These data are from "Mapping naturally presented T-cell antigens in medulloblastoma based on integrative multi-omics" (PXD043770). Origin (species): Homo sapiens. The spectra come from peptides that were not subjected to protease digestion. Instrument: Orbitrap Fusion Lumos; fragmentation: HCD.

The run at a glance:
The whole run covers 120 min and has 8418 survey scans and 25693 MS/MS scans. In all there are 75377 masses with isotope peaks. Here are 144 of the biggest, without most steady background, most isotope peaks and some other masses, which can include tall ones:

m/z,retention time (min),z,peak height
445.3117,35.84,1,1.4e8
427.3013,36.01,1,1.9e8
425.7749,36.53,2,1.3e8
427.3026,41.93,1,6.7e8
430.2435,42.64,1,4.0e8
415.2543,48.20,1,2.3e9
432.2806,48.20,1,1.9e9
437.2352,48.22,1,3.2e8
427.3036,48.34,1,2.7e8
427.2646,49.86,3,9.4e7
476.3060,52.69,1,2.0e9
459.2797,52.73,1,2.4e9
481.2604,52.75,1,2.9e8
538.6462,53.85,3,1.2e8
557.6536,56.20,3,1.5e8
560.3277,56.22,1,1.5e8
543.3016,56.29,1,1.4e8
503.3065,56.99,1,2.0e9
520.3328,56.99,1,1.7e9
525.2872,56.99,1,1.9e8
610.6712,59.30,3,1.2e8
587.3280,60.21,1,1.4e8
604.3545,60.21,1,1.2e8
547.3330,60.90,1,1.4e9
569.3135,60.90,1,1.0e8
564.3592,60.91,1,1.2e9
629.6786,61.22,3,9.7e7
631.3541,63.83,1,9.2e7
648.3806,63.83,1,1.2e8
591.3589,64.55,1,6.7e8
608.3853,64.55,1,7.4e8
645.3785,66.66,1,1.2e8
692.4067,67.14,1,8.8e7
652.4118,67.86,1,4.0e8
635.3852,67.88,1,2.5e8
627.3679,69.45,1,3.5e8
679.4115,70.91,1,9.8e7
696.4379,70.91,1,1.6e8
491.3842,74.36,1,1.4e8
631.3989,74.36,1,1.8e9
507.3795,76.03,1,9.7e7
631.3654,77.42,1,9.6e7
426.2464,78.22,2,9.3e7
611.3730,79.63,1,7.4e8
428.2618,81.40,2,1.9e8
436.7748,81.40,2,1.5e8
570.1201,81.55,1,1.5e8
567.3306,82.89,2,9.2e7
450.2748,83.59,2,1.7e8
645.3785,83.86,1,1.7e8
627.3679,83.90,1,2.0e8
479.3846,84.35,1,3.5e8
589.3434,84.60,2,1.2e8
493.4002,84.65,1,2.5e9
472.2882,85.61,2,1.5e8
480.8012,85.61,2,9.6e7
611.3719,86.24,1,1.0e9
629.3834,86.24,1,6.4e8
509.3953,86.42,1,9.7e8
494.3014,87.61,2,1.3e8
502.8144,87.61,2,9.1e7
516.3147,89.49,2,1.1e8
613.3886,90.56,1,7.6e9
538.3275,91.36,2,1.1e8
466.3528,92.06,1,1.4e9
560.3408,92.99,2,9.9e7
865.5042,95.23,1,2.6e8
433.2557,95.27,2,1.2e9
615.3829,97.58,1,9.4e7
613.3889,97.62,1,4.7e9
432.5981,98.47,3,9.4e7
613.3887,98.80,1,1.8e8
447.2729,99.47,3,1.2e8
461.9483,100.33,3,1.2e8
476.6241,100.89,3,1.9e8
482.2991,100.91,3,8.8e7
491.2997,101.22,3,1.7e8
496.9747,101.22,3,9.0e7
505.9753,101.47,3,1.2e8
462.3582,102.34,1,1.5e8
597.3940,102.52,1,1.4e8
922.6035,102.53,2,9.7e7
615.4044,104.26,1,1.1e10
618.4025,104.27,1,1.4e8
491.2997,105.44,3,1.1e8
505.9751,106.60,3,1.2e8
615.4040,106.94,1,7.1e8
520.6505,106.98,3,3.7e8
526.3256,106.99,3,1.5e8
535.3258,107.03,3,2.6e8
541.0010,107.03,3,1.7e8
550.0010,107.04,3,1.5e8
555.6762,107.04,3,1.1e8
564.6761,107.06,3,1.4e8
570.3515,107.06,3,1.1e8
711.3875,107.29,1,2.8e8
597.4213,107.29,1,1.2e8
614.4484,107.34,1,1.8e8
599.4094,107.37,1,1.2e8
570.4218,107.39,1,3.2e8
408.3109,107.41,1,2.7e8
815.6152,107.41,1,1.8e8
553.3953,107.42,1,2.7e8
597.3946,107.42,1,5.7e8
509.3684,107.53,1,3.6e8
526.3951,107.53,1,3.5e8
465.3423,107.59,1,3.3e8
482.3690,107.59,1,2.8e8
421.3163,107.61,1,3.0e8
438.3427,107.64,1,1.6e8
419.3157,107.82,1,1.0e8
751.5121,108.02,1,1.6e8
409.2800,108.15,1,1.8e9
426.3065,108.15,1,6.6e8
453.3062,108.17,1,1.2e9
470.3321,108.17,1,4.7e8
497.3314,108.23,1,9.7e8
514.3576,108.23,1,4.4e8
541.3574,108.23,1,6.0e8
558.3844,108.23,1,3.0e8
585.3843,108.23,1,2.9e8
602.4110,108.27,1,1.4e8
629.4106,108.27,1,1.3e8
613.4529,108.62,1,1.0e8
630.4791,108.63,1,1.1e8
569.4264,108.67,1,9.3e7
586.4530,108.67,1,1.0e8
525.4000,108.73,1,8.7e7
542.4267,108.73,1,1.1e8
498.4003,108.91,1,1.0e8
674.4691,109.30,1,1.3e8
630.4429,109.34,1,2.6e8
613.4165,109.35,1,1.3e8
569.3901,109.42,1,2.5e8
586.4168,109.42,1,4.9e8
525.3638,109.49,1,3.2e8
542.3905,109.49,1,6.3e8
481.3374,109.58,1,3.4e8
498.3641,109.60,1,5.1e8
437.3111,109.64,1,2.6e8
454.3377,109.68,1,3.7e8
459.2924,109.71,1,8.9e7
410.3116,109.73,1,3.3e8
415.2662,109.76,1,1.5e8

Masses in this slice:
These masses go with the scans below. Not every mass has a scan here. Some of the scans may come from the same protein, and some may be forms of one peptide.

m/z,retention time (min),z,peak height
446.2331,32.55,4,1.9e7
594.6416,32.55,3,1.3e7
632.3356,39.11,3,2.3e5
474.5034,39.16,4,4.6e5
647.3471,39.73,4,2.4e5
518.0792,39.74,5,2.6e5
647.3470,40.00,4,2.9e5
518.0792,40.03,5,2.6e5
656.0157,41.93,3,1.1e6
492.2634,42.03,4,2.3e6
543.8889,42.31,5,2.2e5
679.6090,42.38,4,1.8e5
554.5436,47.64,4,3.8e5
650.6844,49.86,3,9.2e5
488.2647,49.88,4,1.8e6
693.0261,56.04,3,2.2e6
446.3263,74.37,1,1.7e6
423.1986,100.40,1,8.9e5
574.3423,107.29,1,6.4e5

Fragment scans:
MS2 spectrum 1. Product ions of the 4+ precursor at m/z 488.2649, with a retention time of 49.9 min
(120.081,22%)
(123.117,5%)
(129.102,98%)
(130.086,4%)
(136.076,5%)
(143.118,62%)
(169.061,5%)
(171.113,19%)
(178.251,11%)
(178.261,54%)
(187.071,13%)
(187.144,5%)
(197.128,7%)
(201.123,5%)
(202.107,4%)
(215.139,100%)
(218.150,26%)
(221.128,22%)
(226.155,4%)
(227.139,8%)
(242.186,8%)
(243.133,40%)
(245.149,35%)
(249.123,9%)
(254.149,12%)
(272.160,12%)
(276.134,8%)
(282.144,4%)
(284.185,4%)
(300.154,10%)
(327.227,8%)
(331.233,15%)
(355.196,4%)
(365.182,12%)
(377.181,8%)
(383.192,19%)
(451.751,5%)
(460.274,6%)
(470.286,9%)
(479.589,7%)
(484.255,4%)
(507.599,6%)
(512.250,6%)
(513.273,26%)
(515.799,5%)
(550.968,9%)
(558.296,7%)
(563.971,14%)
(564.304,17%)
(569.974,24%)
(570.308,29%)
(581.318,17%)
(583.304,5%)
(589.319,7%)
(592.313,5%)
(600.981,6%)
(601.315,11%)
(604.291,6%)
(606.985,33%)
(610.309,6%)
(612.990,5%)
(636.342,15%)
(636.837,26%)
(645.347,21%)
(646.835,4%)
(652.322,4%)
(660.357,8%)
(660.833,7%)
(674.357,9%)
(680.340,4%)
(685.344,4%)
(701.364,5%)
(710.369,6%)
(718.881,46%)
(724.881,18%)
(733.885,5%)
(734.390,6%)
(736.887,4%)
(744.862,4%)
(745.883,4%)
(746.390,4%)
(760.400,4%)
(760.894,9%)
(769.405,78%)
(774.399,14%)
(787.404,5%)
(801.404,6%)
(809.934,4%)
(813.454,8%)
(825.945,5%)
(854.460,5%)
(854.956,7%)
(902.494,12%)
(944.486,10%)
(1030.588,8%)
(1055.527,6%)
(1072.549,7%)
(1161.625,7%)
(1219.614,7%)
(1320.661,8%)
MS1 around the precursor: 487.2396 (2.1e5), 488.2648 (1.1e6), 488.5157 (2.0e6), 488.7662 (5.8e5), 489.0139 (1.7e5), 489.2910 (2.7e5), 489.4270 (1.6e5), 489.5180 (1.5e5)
Best match: LEGLTFQMKKNAEELKA
Match confidence: almost certain
Peaks accounted for: [(215.14, "a(2)"), (769.41, "y(13)++"), (143.12, "int. GL-CO"), (718.88, "y(12)++"), (243.13, "b(2)"), (570.31, "y(15)+++ iso1"), (218.15, "y(2)"), (513.27, "y(13)+++"), (636.84, "b(11)-H2O++"), (569.97, "y(15)+++"), (120.08, "F immonium"), (221.13, "int. TF-CO"), (645.35, "y(11)++"), (171.11, "int. GL"), (581.32, "y(10)++"), (331.23, "y(3)"), (636.34, "y(11)-H2O++"), (774.40, "y(7)"), (187.07, "int. EG"), (272.16, "a(3)"), (902.49, "y(8)"), (300.15, "b(3)"), (760.89, "y(13)-NH3++"), (249.12, "int. TF"), (550.97, "y(14)+++"), (242.19, "int. LK"), (660.36, "y(6)"), (377.18, "int. TFQ"), (276.13, "int. FQ"), (1030.59, "y(9)"), (479.59, "y(12)+++"), (1161.63, "y(10)"), (589.32, "y(5)"), (854.96, "y(15)++ iso1"), (710.37, "y(12)-NH3++"), (460.27, "y(4)"), (801.40, "b(14)-H2O++"), (825.95, "y(14)++"), (451.75, "y(8)++"), (201.12, "y(2)-NH3"), (515.80, "y(9)++"), (169.06, "int. EG-H2O"), (854.46, "y(15)++"), (612.99, "y(16)+++"), (746.39, "b(13)++ iso1"), (760.40, "y(13)-H2O++"), (282.14, "b(3)-H2O"), (736.89, "b(13)-H2O++"), (745.88, "b(13)++")]

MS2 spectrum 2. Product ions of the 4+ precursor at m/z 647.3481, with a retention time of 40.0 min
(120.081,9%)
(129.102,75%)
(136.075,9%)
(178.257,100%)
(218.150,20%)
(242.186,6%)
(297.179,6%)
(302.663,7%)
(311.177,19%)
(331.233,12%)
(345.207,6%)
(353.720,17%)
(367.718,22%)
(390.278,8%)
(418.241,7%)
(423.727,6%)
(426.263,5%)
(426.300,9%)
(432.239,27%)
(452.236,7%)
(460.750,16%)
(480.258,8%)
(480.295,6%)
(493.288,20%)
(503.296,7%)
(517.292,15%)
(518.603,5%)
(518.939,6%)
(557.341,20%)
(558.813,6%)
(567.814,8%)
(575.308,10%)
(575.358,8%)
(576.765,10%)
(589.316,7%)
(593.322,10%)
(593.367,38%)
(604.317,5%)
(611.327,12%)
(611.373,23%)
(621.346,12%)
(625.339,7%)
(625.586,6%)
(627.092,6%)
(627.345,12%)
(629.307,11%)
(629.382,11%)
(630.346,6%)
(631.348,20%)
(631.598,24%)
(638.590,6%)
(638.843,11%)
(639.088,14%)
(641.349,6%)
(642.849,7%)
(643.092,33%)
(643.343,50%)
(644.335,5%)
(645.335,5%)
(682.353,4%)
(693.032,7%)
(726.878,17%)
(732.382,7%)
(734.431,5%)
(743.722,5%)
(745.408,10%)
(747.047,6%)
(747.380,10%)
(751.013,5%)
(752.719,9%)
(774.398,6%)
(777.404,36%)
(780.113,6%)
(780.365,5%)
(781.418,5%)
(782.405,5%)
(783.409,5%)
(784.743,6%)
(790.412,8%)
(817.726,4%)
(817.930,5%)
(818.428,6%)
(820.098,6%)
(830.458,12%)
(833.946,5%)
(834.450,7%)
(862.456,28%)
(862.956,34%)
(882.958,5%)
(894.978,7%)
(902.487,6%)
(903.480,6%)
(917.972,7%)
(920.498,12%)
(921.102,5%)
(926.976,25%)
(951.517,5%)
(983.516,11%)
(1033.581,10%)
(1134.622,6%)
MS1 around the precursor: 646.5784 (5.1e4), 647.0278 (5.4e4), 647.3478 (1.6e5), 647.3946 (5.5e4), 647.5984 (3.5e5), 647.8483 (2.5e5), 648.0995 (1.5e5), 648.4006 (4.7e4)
Relative to scan 1, the neutral mass is about 636.33 Da heavier. Recurring here: scan 1's y(2), y(3), y(5), y(7) and y(8). Moved by the same mass, divided by the ion's charge: scan 1's y(9)++ to 833.95 (y(14)++ here).
Best match: KLNHQLEGLTFQM[Oxidation]KKNAEELKA
Match confidence: almost certain
Peaks accounted for: [(643.34, "prec-NH3++++ iso1"), (777.40, "y(13)++"), (862.96, "y(15)++ iso1"), (643.09, "prec-NH3++++"), (862.46, "y(15)++"), (432.24, "b(7)++"), (926.98, "y(16)++"), (631.60, "prec-CH4SO++++ iso1"), (367.72, "b(6)++"), (218.15, "y(2)"), (631.35, "prec-CH4SO++++"), (493.29, "b(4)"), (311.18, "b(5)++"), (726.88, "y(12)++"), (460.75, "b(8)++"), (517.29, "b(9)++"), (920.50, "b(8)"), (621.35, "b(5)"), (830.46, "y(15)-CH4SO++"), (331.23, "y(3)"), (983.52, "y(17)++"), (745.41, "y(13)-CH4SO++"), (1033.58, "b(9)"), (575.31, "y(15)+++"), (120.08, "F immonium"), (752.72, "b(19)+++"), (567.81, "b(10)++"), (790.41, "b(20)+++"), (917.97, "y(16)-H2O++"), (452.24, "b(8)-NH3++"), (589.32, "y(5)"), (834.45, "y(14)++ iso1"), (302.66, "b(5)-NH3++"), (894.98, "y(16)-CH4SO++"), (642.85, "prec-H2O++++"), (242.19, "b(2)"), (423.73, "b(7)-NH3++"), (902.49, "y(8)"), (774.40, "y(7)"), (558.81, "b(10)-H2O++"), (518.94, "y(13)+++ iso1"), (641.35, "b(11)++"), (820.10, "y(21)+++"), (1134.62, "b(10)"), (604.32, "b(5)-NH3"), (951.52, "y(17)-CH4SO++"), (782.41, "y(20)+++"), (734.43, "b(6)"), (644.34, "y(11)-H2O++"), (518.60, "y(13)+++"), (833.95, "y(14)++")]

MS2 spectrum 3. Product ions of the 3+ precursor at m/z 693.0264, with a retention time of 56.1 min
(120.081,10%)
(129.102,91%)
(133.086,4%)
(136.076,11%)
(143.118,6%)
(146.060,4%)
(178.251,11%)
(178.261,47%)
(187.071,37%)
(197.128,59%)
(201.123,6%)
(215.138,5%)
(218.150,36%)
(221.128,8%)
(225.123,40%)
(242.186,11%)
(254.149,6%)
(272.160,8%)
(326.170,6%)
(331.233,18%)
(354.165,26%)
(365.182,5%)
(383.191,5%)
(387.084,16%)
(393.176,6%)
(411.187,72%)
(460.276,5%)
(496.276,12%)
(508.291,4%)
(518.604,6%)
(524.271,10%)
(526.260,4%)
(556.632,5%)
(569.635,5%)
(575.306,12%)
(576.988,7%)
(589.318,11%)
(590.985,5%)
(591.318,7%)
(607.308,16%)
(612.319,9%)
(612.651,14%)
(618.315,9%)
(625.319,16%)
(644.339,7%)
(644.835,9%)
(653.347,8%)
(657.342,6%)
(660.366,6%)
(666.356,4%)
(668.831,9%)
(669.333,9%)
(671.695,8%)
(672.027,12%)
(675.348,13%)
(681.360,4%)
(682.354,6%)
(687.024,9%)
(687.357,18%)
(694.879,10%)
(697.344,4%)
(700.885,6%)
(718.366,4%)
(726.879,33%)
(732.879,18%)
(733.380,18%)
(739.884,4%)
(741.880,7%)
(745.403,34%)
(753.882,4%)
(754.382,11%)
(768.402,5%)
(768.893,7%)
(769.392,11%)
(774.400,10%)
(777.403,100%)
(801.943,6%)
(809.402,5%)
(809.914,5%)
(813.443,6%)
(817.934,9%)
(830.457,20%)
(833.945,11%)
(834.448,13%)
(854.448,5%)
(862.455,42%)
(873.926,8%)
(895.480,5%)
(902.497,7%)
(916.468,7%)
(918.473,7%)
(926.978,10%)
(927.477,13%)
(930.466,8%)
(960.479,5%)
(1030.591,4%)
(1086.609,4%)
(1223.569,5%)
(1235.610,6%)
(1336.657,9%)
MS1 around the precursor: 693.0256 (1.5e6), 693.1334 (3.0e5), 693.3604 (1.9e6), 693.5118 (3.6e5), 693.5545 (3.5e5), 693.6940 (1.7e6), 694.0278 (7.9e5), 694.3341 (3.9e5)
Relative to scan 2, this peptide measures about 509.31 Da lighter. Recurring here: that scan's y(7), y(8), y(12)++, y(13)++, y(14)++, y(15)++, y(15)+++ and y(16)++. Shifted by that mass: scan 2's b(6) to 225.12 (b(2) here), b(8) to 411.19 (b(4) here), b(9) to 524.27 (b(5) here), b(10) to 625.32 (b(6) here).
Best match: [Gln->pyro-Glu]-QLEGLTFQM[Oxidation]KKNAEELKA
Match confidence: almost certain
Peaks accounted for: [(777.40, "y(13)++"), (411.19, "b(4)"), (197.13, "a(2)"), (862.46, "y(15)++"), (225.12, "b(2)"), (187.07, "int. EG"), (218.15, "y(2)"), (745.40, "y(13)-CH4SO++"), (726.88, "y(12)++"), (354.17, "b(3)"), (830.46, "y(15)-CH4SO++"), (331.23, "y(3)"), (687.36, "prec-NH3+++"), (625.32, "b(6)"), (607.31, "b(6)-H2O"), (834.45, "y(14)++ iso1"), (927.48, "y(16)++ iso1"), (672.03, "prec-CH4SO+++ iso1"), (575.31, "y(15)+++"), (496.28, "a(5)"), (242.19, "int. LK"), (589.32, "y(5)"), (754.38, "b(7)-H2O"), (833.95, "y(14)++"), (769.39, "y(13)-NH3++ iso1"), (524.27, "b(5)"), (926.98, "y(16)++"), (694.88, "y(12)-CH4SO++"), (120.08, "F immonium"), (774.40, "y(7)"), (687.02, "prec-H2O+++"), (644.84, "y(11)-NH3++"), (930.47, "b(16)++"), (671.70, "prec-CH4SO+++"), (272.16, "int. GLT"), (653.35, "y(11)++"), (873.93, "b(15)++"), (644.34, "y(11)-H2O++"), (902.50, "y(8)"), (768.89, "y(13)-NH3++"), (201.12, "y(2)-NH3"), (801.94, "y(14)-CH4SO++"), (393.18, "b(4)-H2O"), (254.15, "int. GLT-H2O"), (326.17, "a(3)"), (383.19, "a(4)"), (768.40, "y(13)-H2O++"), (809.40, "b(14)++"), (460.28, "y(4)"), (215.14, "int. LT"), (718.37, "y(12)-NH3++"), (1030.59, "y(9)")]

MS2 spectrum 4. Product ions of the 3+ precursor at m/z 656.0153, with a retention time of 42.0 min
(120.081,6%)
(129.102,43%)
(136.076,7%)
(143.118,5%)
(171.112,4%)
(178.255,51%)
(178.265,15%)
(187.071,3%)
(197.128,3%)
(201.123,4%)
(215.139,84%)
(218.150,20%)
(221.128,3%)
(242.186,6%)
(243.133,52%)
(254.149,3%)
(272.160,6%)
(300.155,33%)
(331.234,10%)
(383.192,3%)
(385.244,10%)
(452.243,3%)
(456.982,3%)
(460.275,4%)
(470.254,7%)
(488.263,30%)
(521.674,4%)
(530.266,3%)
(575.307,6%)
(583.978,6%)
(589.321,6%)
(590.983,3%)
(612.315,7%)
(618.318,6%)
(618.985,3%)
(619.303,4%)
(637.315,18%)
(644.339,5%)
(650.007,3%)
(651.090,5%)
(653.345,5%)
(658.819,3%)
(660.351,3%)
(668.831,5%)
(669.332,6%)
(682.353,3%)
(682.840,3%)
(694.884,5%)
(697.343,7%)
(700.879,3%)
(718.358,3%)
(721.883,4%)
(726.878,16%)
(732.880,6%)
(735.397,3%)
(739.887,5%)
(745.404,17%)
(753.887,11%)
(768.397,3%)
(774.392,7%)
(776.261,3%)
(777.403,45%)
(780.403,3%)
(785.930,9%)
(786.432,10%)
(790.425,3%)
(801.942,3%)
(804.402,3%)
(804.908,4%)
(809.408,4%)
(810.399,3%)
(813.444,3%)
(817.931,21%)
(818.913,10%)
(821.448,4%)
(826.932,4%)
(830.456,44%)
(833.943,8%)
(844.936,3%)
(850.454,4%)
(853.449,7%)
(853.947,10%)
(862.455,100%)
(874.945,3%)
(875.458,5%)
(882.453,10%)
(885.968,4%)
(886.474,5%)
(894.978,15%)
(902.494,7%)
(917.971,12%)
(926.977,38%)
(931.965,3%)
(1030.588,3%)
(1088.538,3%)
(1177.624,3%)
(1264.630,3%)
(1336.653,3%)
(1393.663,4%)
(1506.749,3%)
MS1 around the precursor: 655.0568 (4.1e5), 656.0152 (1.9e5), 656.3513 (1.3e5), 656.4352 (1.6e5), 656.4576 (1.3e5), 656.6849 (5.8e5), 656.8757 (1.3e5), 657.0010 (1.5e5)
Relative to scan 1, the neutral mass is about 15.99 Da heavier. Recurring here: scan 1's y(2), y(3), y(4), y(5), y(6), y(7), y(8) and y(9). Shifted by that mass, divided by the ion's charge: that scan's b(13)++ to 753.89, y(10) to 1177.62, y(11)++ to 653.35, y(12)++ to 726.88, y(13)++ to 777.40.
Best match: LEGLTFQM[Oxidation]KKNAEELKA
Match confidence: almost certain
Peaks accounted for: [(862.46, "y(15)++"), (215.14, "a(2)"), (243.13, "b(2)"), (777.40, "y(13)++"), (830.46, "y(15)-CH4SO++"), (926.98, "y(16)++"), (300.16, "b(3)"), (218.15, "y(2)"), (745.40, "y(13)-CH4SO++"), (726.88, "y(12)++"), (894.98, "y(16)-CH4SO++"), (917.97, "y(16)-H2O++"), (753.89, "b(13)++"), (331.23, "y(3)"), (853.95, "y(15)-NH3++"), (833.94, "y(14)++"), (774.39, "y(7)"), (902.49, "y(8)"), (853.45, "y(15)-H2O++"), (589.32, "y(5)"), (120.08, "F immonium"), (575.31, "y(15)+++"), (618.32, "y(16)+++"), (272.16, "a(3)"), (242.19, "int. LK"), (143.12, "int. GL-CO"), (694.88, "y(12)-CH4SO++"), (653.35, "y(11)++"), (644.34, "y(11)-H2O++"), (460.28, "y(4)"), (171.11, "int. GL"), (201.12, "y(2)-NH3"), (1506.75, "b(13)"), (801.94, "y(14)-CH4SO++"), (1177.62, "y(10)"), (874.95, "b(15)++"), (1030.59, "y(9)"), (718.36, "y(12)-NH3++"), (660.35, "y(6)"), (768.40, "y(13)-H2O++"), (187.07, "int. EG"), (650.01, "prec-H2O+++")]

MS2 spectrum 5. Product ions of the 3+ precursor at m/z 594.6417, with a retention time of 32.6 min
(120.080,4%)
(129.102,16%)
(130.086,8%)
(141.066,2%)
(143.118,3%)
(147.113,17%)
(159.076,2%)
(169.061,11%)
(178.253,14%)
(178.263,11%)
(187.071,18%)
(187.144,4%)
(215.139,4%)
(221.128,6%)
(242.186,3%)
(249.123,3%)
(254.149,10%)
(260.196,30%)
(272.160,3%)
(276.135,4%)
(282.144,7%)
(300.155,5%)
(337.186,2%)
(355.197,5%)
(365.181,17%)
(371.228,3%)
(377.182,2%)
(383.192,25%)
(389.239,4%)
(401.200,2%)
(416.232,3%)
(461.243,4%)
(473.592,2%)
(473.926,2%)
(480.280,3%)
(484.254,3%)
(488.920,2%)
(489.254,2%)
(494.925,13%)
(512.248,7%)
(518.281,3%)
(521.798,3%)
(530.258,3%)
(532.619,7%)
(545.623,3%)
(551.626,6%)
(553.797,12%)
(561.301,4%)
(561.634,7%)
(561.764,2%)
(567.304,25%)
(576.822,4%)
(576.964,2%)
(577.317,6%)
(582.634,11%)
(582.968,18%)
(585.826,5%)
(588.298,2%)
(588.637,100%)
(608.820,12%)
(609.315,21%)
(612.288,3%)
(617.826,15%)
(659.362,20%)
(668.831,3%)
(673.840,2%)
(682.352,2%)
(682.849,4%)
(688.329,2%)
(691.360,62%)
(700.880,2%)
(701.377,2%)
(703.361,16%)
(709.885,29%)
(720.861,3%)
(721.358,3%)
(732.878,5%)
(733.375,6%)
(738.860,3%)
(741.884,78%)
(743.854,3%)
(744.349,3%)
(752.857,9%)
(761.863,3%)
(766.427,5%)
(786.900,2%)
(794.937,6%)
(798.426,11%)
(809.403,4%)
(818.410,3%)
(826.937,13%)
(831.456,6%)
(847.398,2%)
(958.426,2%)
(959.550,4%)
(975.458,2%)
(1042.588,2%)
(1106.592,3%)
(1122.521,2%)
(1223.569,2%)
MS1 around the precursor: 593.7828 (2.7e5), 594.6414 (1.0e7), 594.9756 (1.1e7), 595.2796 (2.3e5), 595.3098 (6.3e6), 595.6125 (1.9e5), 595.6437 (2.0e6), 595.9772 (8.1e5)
Best match: EGLTFQM[Oxidation]KKNAEELK
Match confidence: almost certain
Peaks accounted for: [(588.64, "prec-H2O+++"), (741.88, "y(12)++"), (691.36, "y(11)++"), (260.20, "y(2)"), (709.89, "y(12)-CH4SO++"), (383.19, "b(4)-H2O"), (609.32, "y(10)-NH3++"), (659.36, "y(11)-CH4SO++"), (187.07, "b(2)"), (147.11, "y(1)"), (129.10, "y(1)-H2O"), (703.36, "y(6)"), (617.83, "y(10)++"), (826.94, "y(14)++"), (494.93, "y(12)+++"), (553.80, "y(9)++"), (608.82, "y(10)-H2O++"), (798.43, "y(13)++"), (169.06, "b(2)-H2O"), (752.86, "b(13)-H2O++"), (130.09, "y(1)-NH3"), (282.14, "b(3)-H2O"), (532.62, "y(13)+++"), (794.94, "y(14)-CH4SO++"), (831.46, "y(7)"), (221.13, "int. TF-CO"), (551.63, "y(14)+++"), (733.38, "y(12)-NH3++"), (732.88, "y(12)-H2O++"), (585.83, "y(10)-CH4SO++"), (300.16, "b(3)"), (766.43, "y(13)-CH4SO++"), (187.14, "int. LT-CO"), (389.24, "y(3)"), (959.55, "y(8)"), (215.14, "int. LT"), (682.85, "y(11)-NH3++"), (276.14, "int. FQ"), (120.08, "F immonium"), (809.40, "b(14)-H2O++"), (521.80, "y(9)-CH4SO++"), (416.23, "y(7)++"), (530.26, "b(5)-H2O"), (272.16, "a(3)"), (242.19, "y(2)-H2O"), (480.28, "y(8)++"), (371.23, "y(3)-H2O"), (518.28, "y(4)"), (818.41, "b(14)++"), (1106.59, "y(9)"), (761.86, "b(13)++"), (249.12, "int. TF"), (377.18, "int. TFQ"), (588.30, "b(10)-H2O++"), (159.08, "a(2)"), (682.35, "y(11)-H2O++"), (401.20, "b(4)"), (1042.59, "y(9)-CH4SO")]

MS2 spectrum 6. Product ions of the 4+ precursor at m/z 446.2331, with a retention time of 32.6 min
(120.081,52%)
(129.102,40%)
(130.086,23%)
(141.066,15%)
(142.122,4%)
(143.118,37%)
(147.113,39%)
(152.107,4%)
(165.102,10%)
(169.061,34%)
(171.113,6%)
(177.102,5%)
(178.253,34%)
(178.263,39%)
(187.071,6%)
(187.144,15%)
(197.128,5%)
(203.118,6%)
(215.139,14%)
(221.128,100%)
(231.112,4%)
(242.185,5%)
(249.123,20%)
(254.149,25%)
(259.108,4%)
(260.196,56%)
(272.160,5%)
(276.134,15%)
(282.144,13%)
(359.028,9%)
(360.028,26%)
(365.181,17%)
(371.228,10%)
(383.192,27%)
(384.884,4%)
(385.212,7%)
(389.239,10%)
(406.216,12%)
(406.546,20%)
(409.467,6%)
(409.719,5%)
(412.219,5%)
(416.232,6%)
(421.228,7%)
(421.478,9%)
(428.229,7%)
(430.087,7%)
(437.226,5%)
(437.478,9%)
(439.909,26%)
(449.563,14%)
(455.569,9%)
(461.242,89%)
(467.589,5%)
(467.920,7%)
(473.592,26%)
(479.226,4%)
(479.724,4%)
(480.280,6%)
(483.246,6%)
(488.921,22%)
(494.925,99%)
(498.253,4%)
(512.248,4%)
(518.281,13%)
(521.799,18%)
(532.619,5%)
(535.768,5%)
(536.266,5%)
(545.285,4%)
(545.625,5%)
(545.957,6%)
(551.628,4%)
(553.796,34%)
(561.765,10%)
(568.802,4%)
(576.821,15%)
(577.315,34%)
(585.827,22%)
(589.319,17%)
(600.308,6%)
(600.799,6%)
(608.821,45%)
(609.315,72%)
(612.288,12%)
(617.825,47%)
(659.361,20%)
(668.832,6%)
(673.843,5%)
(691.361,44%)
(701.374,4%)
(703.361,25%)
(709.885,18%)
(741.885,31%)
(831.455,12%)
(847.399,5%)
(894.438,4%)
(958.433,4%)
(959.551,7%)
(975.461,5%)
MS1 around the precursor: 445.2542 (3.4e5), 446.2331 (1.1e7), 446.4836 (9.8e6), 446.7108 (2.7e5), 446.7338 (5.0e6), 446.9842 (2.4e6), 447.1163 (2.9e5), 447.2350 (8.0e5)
Same neutral mass as scan 5, at another charge and at about the same time. Recurring here: scan 5's y(8)++, y(9)++, y(10)++, y(11)++, y(12)++, y(12)+++, y(13)+++ and y(14)+++.
Best match: EGLTFQM[Oxidation]KKNAEELK
Match confidence: almost certain
Peaks accounted for: [(221.13, "int. TF-CO"), (494.93, "y(12)+++"), (461.24, "y(11)+++"), (609.32, "y(10)-NH3++"), (260.20, "y(2)"), (120.08, "F immonium"), (617.83, "y(10)++"), (608.82, "y(10)-H2O++"), (691.36, "y(11)++"), (129.10, "y(1)-H2O"), (147.11, "y(1)"), (143.12, "int. GL-CO"), (553.80, "y(9)++"), (169.06, "b(2)-H2O"), (741.89, "y(12)++"), (383.19, "b(4)-H2O"), (703.36, "y(6)"), (130.09, "y(1)-NH3"), (585.83, "y(10)-CH4SO++"), (249.12, "int. TF"), (659.36, "y(11)-CH4SO++"), (521.80, "y(9)-CH4SO++"), (709.89, "y(12)-CH4SO++"), (589.32, "y(5)"), (276.13, "int. FQ"), (187.14, "int. LT-CO"), (215.14, "int. LT"), (518.28, "y(4)"), (282.14, "b(3)-H2O"), (831.46, "y(7)"), (389.24, "y(3)"), (371.23, "y(3)-H2O"), (959.55, "y(8)"), (171.11, "int. GL"), (416.23, "y(7)++"), (480.28, "y(8)++"), (187.07, "b(2)"), (412.22, "y(10)+++"), (532.62, "y(13)+++"), (272.16, "a(3)"), (197.13, "int. LT-H2O"), (242.19, "y(2)-H2O"), (551.63, "y(14)+++"), (545.29, "y(9)-NH3++"), (231.11, "int. TF-H2O")]

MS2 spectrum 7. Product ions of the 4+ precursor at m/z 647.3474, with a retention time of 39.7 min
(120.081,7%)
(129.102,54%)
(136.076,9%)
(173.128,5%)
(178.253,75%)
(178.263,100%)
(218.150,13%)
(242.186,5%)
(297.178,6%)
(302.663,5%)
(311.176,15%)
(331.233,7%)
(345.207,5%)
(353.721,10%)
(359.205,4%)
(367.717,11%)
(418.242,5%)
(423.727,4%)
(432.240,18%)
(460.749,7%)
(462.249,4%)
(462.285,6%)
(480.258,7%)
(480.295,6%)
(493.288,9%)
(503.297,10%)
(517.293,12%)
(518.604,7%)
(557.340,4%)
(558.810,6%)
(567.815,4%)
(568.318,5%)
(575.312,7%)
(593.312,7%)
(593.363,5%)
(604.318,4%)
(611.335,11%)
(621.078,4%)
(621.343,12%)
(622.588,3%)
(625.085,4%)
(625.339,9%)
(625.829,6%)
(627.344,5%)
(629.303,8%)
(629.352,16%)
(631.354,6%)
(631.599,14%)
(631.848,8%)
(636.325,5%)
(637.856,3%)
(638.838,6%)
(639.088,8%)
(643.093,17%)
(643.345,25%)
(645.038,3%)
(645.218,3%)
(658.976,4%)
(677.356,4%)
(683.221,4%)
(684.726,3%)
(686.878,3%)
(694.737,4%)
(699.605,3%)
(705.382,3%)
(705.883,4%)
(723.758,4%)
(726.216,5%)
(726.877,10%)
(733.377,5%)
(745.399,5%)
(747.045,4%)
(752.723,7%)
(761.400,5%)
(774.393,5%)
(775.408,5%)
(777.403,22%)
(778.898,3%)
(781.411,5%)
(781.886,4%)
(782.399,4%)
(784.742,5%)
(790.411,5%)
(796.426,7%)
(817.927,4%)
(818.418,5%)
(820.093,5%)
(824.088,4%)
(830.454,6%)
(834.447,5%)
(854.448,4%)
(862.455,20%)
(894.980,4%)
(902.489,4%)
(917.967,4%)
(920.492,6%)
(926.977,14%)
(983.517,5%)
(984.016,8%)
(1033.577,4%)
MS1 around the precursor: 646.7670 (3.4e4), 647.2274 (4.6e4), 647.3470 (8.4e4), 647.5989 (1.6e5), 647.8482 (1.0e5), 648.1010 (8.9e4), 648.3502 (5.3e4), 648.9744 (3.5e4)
Same precursor as scan 2 and at about the same time. Recurring here: that scan's y(13)++, y(13)+++, y(15)++, y(15)+++, y(16)++, y(17)++, y(20)+++ and y(21)+++.
Best match: KLNHQLEGLTFQM[Oxidation]KKNAEELKA
Match confidence: almost certain
Peaks accounted for: [(643.35, "prec-NH3++++ iso1"), (777.40, "y(13)++"), (862.46, "y(15)++"), (432.24, "b(7)++"), (643.09, "prec-NH3++++"), (311.18, "b(5)++"), (926.98, "y(16)++"), (218.15, "y(2)"), (517.29, "b(9)++"), (621.34, "b(5)"), (367.72, "b(6)++"), (726.88, "y(12)++"), (493.29, "b(4)"), (984.02, "y(17)++ iso1"), (575.31, "y(15)+++"), (331.23, "y(3)"), (120.08, "F immonium"), (518.60, "y(13)+++"), (752.72, "b(19)+++"), (460.75, "b(8)++"), (830.45, "y(15)-CH4SO++"), (920.49, "b(8)"), (558.81, "b(10)-H2O++"), (242.19, "b(2)"), (790.41, "b(20)+++"), (745.40, "y(13)-CH4SO++"), (568.32, "b(10)++ iso1"), (302.66, "b(5)-NH3++"), (983.52, "y(17)++"), (774.39, "y(7)"), (820.09, "y(21)+++"), (1033.58, "b(9)"), (894.98, "y(16)-CH4SO++"), (705.88, "b(12)++ iso1"), (423.73, "b(7)-NH3++"), (567.82, "b(10)++"), (782.40, "y(20)+++"), (902.49, "y(8)"), (917.97, "y(16)-H2O++"), (359.21, "b(6)-NH3++"), (604.32, "b(5)-NH3"), (778.90, "b(13)++"), (705.38, "b(12)++")]

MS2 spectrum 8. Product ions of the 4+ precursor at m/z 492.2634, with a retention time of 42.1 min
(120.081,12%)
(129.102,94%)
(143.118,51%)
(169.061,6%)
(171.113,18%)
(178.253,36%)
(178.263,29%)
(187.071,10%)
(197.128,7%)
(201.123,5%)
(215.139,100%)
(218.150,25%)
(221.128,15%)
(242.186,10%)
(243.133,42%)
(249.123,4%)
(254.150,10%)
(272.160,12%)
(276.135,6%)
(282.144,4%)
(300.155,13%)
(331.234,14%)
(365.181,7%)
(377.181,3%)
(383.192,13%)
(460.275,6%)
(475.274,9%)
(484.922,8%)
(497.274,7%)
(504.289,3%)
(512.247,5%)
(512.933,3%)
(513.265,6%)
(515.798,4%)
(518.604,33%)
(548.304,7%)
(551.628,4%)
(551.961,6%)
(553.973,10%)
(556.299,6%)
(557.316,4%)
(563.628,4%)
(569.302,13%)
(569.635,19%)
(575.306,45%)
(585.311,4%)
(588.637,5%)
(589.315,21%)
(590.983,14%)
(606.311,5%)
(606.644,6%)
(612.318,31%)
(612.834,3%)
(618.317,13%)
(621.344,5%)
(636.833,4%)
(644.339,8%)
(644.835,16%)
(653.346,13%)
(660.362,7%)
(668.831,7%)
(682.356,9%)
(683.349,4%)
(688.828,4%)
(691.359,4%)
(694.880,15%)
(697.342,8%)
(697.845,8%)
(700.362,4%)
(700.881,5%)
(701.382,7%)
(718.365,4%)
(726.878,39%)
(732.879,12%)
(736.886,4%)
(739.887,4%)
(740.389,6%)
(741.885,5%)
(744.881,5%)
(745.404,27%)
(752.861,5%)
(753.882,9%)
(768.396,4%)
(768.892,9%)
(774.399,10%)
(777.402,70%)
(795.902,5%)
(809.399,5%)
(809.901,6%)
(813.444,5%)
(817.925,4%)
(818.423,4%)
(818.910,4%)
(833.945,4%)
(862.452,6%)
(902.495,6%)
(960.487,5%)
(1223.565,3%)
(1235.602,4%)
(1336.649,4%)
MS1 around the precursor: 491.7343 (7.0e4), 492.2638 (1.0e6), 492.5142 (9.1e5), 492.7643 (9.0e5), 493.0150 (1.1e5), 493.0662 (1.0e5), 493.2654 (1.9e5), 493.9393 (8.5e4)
The same neutral mass as scan 4, in a different charge state and at about the same time. Recurring here: that scan's y(8), y(11)++, y(12)++, y(13)++, y(14)++, y(15)++, y(15)+++ and y(16)+++.
Best match: LEGLTFQM[Oxidation]KKNAEELKA
Match confidence: almost certain
Peaks accounted for: [(215.14, "a(2)"), (777.40, "y(13)++"), (143.12, "int. GL-CO"), (575.31, "y(15)+++"), (243.13, "b(2)"), (726.88, "y(12)++"), (518.60, "y(13)+++"), (745.40, "y(13)-CH4SO++"), (218.15, "y(2)"), (589.32, "y(5)"), (171.11, "int. GL"), (644.84, "b(11)-H2O++"), (221.13, "int. TF-CO"), (694.88, "y(12)-CH4SO++"), (331.23, "y(3)"), (618.32, "y(16)+++"), (300.16, "b(3)"), (653.35, "y(11)++"), (272.16, "a(3)"), (120.08, "F immonium"), (774.40, "y(7)"), (242.19, "int. LK"), (187.07, "int. EG"), (753.88, "b(13)++"), (768.89, "y(13)-NH3++"), (484.92, "y(12)+++"), (644.34, "y(11)-H2O++"), (169.06, "int. EG-H2O"), (809.90, "b(14)-H2O++ iso1"), (460.28, "y(4)"), (862.45, "y(15)++"), (276.14, "int. FQ"), (902.50, "y(8)"), (556.30, "y(14)+++"), (621.34, "y(11)-CH4SO++"), (201.12, "y(2)-NH3"), (744.88, "b(13)-H2O++"), (809.40, "b(14)-H2O++"), (515.80, "y(9)++"), (249.12, "int. TF"), (768.40, "y(13)-H2O++"), (282.14, "b(3)-H2O"), (718.37, "y(12)-NH3++"), (833.95, "y(14)++"), (377.18, "int. TFQ")]

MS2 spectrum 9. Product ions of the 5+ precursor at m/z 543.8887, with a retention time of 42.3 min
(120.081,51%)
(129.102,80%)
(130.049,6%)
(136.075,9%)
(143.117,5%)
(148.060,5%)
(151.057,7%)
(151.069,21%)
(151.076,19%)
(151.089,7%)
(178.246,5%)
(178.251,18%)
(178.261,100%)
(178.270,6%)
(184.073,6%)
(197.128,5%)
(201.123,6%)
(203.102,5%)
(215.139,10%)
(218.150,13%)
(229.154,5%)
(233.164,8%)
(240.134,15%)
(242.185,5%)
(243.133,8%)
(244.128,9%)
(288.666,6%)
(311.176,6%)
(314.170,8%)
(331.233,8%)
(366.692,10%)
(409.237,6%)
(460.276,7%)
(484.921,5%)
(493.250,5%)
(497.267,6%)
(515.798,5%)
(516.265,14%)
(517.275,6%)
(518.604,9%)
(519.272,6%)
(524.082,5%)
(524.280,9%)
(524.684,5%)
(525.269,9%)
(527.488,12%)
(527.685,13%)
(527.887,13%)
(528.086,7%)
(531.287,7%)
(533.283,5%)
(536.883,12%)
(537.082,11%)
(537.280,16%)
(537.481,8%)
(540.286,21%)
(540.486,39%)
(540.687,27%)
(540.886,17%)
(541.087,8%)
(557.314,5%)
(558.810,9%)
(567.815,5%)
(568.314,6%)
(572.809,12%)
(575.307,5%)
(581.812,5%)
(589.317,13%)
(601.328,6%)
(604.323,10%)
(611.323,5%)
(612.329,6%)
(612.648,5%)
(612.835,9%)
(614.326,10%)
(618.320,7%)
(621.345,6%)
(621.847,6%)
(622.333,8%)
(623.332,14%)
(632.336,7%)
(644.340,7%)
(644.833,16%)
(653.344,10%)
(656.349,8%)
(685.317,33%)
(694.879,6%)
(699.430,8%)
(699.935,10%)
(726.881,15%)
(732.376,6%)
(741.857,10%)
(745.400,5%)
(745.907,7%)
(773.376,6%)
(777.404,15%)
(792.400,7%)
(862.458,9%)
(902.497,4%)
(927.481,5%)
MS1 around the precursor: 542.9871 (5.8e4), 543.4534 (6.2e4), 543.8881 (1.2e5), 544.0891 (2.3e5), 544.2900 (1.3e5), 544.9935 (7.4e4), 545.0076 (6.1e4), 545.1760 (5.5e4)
Compared with scan 2, the neutral mass is about 129.04 Da heavier. The peaks in common include that scan's y(3), y(5), y(8), y(12)++, y(13)++, y(13)+++, y(15)++ and y(15)+++. Moved by the same mass, divided by the ion's charge: scan 2's b(4) to 622.33 (b(5) here), b(8)++ to 525.27 (b(9)++ here), b(9)++ to 581.81 (b(10)++ here), b(10)++ to 632.34 (b(11)++ here).
Best match: EKLNHQLEGLTFQM[Oxidation]KKNAEELKA
Match confidence: almost certain
Peaks accounted for: [(120.08, "F immonium"), (540.49, "prec-NH3^5"), (540.69, "prec-NH3^5 iso1"), (540.29, "prec-H2O^5"), (540.89, "prec-NH3^5 iso2"), (644.83, "y(11)-NH3++"), (726.88, "y(12)++"), (240.13, "b(2)-H2O"), (777.40, "y(13)++"), (623.33, "b(11)-H2O++"), (516.27, "b(9)-H2O++"), (589.32, "y(5)"), (218.15, "y(2)"), (572.81, "b(10)-H2O++"), (366.69, "b(6)-H2O++"), (604.32, "b(5)-H2O"), (653.34, "y(11)++"), (862.46, "y(15)++"), (518.60, "y(13)+++"), (525.27, "b(9)++"), (331.23, "y(3)"), (541.09, "prec-NH3^5 iso3"), (622.33, "b(5)"), (618.32, "y(16)+++"), (632.34, "b(11)++"), (745.91, "y(13)-CH4SO++ iso1"), (644.34, "y(11)-H2O++"), (460.28, "y(4)"), (621.85, "y(11)-CH4SO++ iso1"), (621.35, "y(11)-CH4SO++"), (201.12, "y(2)-NH3"), (694.88, "y(12)-CH4SO++"), (732.38, "b(6)-H2O"), (581.81, "b(10)++"), (515.80, "y(9)++"), (484.92, "y(12)+++"), (745.40, "y(13)-CH4SO++"), (575.31, "y(15)+++"), (493.25, "int. LNHQ"), (902.50, "y(8)")]

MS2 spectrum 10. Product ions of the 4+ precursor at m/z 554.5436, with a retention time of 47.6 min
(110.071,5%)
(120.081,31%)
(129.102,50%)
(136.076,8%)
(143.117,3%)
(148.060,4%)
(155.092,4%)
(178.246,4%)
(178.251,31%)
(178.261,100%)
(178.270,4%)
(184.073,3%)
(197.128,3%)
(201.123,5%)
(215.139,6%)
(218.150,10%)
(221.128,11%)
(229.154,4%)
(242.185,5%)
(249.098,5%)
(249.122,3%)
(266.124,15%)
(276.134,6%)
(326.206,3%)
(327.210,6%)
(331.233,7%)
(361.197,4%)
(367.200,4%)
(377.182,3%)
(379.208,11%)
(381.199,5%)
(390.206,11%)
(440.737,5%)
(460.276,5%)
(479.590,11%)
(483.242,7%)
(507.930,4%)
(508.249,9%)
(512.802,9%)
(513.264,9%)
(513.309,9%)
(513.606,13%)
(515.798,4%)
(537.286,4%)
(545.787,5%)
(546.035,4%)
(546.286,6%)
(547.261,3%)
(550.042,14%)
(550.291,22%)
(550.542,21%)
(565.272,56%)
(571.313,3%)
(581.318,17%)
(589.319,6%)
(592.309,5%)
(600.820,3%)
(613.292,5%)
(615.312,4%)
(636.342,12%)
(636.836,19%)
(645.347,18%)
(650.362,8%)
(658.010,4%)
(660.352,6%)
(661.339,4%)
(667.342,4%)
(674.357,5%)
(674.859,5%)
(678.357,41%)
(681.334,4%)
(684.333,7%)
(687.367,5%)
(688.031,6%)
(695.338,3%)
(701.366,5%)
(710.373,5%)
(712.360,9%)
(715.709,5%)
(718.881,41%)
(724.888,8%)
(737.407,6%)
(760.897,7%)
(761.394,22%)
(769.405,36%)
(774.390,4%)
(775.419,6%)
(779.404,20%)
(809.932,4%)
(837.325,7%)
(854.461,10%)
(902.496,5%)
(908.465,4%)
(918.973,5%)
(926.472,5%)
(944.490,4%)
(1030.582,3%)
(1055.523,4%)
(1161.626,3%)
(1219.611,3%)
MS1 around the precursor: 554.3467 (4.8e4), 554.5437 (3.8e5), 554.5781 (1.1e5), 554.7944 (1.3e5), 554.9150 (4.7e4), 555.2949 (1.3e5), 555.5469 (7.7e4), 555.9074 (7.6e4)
Against scan 1, this peptide measures about 265.11 Da heavier. Shared peaks include scan 1's y(9)++, y(10), y(10)++, y(11)++, y(12)++, y(12)+++, y(13)++ and y(15)++. Moved by the same mass: that scan's b(2) to 508.25 (b(4) here), b(3) to 565.27 (b(5) here).
Best match: HQLEGLTFQMKKNAEELKA
Match confidence: almost certain
Peaks accounted for: [(565.27, "b(5)"), (718.88, "y(12)++"), (678.36, "b(6)"), (769.41, "y(13)++"), (120.08, "F immonium"), (761.39, "b(7)-H2O"), (550.29, "prec-NH3++++"), (550.54, "prec-NH3++++ iso1"), (779.40, "b(7)"), (636.84, "y(11)-NH3++"), (645.35, "y(11)++"), (581.32, "y(10)++"), (266.12, "b(2)"), (550.04, "prec-H2O++++"), (636.34, "y(11)-H2O++"), (479.59, "y(12)+++"), (390.21, "b(7)++"), (221.13, "int. TF-CO"), (379.21, "b(3)"), (218.15, "y(2)"), (854.46, "y(15)++"), (508.25, "b(4)"), (650.36, "a(6)"), (760.90, "y(13)-NH3++"), (331.23, "y(3)"), (215.14, "int. LT"), (660.35, "y(6)"), (589.32, "y(5)"), (276.13, "int. FQ"), (902.50, "y(8)"), (201.12, "y(2)-NH3"), (242.19, "int. LK"), (381.20, "b(7)-H2O++"), (249.10, "b(2)-NH3"), (926.47, "b(8)"), (918.97, "y(16)++"), (110.07, "H immonium"), (460.28, "y(4)"), (710.37, "y(12)-NH3++"), (361.20, "b(3)-H2O"), (908.47, "b(8)-H2O"), (515.80, "y(9)++"), (197.13, "int. LT-H2O"), (249.12, "int. TF"), (1030.58, "y(9)"), (547.26, "b(5)-H2O"), (571.31, "y(5)-H2O"), (1161.63, "y(10)"), (377.18, "int. TFQ")]

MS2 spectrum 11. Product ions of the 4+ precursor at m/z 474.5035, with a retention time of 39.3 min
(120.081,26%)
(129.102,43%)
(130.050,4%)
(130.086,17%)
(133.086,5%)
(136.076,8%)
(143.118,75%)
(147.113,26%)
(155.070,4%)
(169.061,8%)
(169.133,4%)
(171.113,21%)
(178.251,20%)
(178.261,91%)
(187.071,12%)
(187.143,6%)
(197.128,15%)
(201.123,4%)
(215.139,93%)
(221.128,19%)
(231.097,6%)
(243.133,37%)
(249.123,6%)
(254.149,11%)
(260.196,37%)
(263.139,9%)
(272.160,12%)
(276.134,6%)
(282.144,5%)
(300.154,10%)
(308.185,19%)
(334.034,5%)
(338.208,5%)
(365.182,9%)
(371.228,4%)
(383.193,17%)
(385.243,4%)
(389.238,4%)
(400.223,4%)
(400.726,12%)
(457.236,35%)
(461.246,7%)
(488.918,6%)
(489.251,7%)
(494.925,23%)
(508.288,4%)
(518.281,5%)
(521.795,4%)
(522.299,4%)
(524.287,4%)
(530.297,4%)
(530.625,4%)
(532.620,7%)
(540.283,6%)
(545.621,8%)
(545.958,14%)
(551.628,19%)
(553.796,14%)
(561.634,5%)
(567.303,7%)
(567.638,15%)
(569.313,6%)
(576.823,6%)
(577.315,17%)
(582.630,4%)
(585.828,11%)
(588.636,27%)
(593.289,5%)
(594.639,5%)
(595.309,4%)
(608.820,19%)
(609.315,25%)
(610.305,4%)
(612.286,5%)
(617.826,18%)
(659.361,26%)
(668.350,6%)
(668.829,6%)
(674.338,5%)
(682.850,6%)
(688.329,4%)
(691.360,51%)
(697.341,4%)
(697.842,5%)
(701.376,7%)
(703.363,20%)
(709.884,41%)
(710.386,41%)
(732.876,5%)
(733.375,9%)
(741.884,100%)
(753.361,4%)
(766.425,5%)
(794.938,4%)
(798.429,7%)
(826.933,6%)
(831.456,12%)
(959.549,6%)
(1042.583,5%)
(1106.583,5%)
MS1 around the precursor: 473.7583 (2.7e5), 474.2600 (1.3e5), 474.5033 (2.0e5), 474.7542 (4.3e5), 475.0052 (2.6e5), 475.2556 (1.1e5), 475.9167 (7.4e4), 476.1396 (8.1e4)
Compared with scan 4, this peptide measures about 71.04 Da lighter. The peaks in common include that scan's b(2) and b(3). Shifted by that mass: scan 4's y(2) to 147.11 (y(1) here), y(3) to 260.20 (y(2) here), y(4) to 389.24 (y(3) here), y(5) to 518.28 (y(4) here), y(7) to 703.36 (y(6) here).
Best match: LEGLTFQM[Oxidation]KKNAEELK
Match confidence: almost certain
Peaks accounted for: [(741.88, "y(12)++"), (215.14, "a(2)"), (143.12, "int. GL-CO"), (691.36, "y(11)++"), (129.10, "y(1)-H2O"), (710.39, "y(12)-CH4SO++ iso1"), (709.88, "y(12)-CH4SO++"), (243.13, "b(2)"), (260.20, "y(2)"), (147.11, "y(1)"), (120.08, "F immonium"), (659.36, "y(11)-CH4SO++"), (609.32, "y(10)-NH3++"), (494.93, "y(12)+++"), (171.11, "int. GL"), (703.36, "y(6)"), (221.13, "int. TF-CO"), (608.82, "y(10)-H2O++"), (551.63, "y(14)+++"), (617.83, "y(10)++"), (130.09, "y(1)-NH3"), (553.80, "y(9)++"), (187.07, "int. EG"), (272.16, "a(3)"), (831.46, "y(7)"), (585.83, "y(10)-CH4SO++"), (300.15, "b(3)"), (733.38, "y(12)-NH3++"), (169.06, "int. EG-H2O"), (798.43, "y(13)++"), (461.25, "y(11)+++"), (532.62, "y(13)+++"), (249.12, "int. TF"), (959.55, "y(8)"), (276.13, "int. FQ"), (826.93, "y(14)++"), (682.85, "y(11)-NH3++"), (594.64, "y(15)+++"), (732.88, "y(12)-H2O++"), (518.28, "y(4)"), (1042.58, "y(9)-CH4SO"), (282.14, "b(3)-H2O"), (1106.58, "y(9)"), (766.43, "y(13)-CH4SO++"), (522.30, "y(9)-CH4SO++ iso1"), (389.24, "y(3)"), (521.80, "y(9)-CH4SO++"), (371.23, "y(3)-H2O"), (794.94, "y(14)-CH4SO++")]

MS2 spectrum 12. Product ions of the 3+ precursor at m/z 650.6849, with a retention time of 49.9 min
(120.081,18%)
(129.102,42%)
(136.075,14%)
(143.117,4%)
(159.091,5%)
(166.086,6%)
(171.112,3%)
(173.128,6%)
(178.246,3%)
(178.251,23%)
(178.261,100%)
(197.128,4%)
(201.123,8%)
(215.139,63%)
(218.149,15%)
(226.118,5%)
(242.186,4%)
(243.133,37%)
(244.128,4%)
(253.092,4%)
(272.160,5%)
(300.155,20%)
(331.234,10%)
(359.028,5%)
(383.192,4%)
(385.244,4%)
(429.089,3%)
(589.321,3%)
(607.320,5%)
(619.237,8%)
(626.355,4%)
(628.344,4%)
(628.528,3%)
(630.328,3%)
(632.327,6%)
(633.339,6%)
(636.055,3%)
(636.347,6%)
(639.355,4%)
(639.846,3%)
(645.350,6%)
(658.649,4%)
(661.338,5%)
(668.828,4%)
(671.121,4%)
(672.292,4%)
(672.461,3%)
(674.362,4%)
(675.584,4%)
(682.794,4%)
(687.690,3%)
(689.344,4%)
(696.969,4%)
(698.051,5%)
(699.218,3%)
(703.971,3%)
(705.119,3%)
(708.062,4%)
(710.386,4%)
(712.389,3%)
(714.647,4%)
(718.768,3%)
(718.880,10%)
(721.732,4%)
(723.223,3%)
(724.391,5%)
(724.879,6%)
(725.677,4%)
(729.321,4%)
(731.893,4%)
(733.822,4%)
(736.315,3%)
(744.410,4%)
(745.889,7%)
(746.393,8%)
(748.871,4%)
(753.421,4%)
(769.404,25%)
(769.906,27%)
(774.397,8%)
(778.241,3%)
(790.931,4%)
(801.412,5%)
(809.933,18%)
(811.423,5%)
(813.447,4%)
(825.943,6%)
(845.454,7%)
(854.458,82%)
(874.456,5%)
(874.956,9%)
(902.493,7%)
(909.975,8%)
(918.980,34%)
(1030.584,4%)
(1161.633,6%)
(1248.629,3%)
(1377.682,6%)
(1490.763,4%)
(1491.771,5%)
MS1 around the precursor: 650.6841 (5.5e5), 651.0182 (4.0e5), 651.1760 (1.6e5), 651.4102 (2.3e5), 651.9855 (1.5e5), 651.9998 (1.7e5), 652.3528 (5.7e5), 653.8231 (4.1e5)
The same neutral mass as scan 1, in a different charge state and at about the same time. Shared peaks include that scan's y(8), y(9), y(10), y(11)++, y(12)++, y(13)++, y(14)++ and y(15)++.
Best match: LEGLTFQMKKNAEELKA
Match confidence: almost certain
Peaks accounted for: [(854.46, "y(15)++"), (215.14, "a(2)"), (243.13, "b(2)"), (918.98, "y(16)++"), (769.91, "y(13)++ iso1"), (769.40, "y(13)++"), (300.16, "b(3)"), (120.08, "F immonium"), (218.15, "y(2)"), (718.88, "y(12)++"), (331.23, "y(3)"), (746.39, "b(13)++ iso1"), (201.12, "y(2)-NH3"), (909.98, "y(16)-H2O++"), (774.40, "y(7)"), (902.49, "y(8)"), (845.45, "y(15)-H2O++"), (745.89, "b(13)++"), (636.35, "y(11)-H2O++"), (1161.63, "y(10)"), (825.94, "y(14)++"), (645.35, "y(11)++"), (272.16, "a(3)"), (1491.77, "b(13) iso1"), (1490.76, "b(13)"), (1030.58, "y(9)"), (143.12, "int. GL-CO"), (242.19, "int. LK"), (589.32, "y(5)"), (171.11, "int. GL")]

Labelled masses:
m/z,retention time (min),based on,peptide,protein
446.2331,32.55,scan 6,EGLTFQM[Oxidation]KKNAEELK,APOA4
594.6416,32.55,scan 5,EGLTFQM[Oxidation]KKNAEELK,APOA4
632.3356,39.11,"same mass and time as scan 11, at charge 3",LEGLTFQM[Oxidation]KKNAEELK,APOA4
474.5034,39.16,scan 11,LEGLTFQM[Oxidation]KKNAEELK,APOA4
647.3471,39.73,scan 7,KLNHQLEGLTFQM[Oxidation]KKNAEELKA,APOA4
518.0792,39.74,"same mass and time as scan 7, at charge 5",KLNHQLEGLTFQM[Oxidation]KKNAEELKA,APOA4
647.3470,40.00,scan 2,KLNHQLEGLTFQM[Oxidation]KKNAEELKA,APOA4
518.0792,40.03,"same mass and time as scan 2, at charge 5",KLNHQLEGLTFQM[Oxidation]KKNAEELKA,APOA4
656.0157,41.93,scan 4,LEGLTFQM[Oxidation]KKNAEELKA,APOA4
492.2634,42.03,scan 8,LEGLTFQM[Oxidation]KKNAEELKA,APOA4
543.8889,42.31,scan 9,EKLNHQLEGLTFQM[Oxidation]KKNAEELKA,APOA4
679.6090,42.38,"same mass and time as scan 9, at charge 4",EKLNHQLEGLTFQM[Oxidation]KKNAEELKA,APOA4
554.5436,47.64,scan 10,HQLEGLTFQMKKNAEELKA,APOA4
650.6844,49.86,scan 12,LEGLTFQMKKNAEELKA,APOA4
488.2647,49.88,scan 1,LEGLTFQMKKNAEELKA,APOA4
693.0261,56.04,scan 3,[Gln->pyro-Glu]-QLEGLTFQM[Oxidation]KKNAEELKA,APOA4
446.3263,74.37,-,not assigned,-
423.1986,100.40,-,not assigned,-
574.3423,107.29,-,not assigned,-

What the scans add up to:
- Scans 1, 2, 3, 4, 5, 6, 7, 8, 9, 10, 11 and 12: 7 peptides of Apolipoprotein A-IV (APOA4, P06727). These scans cover residues 232-254 of its 396 residues.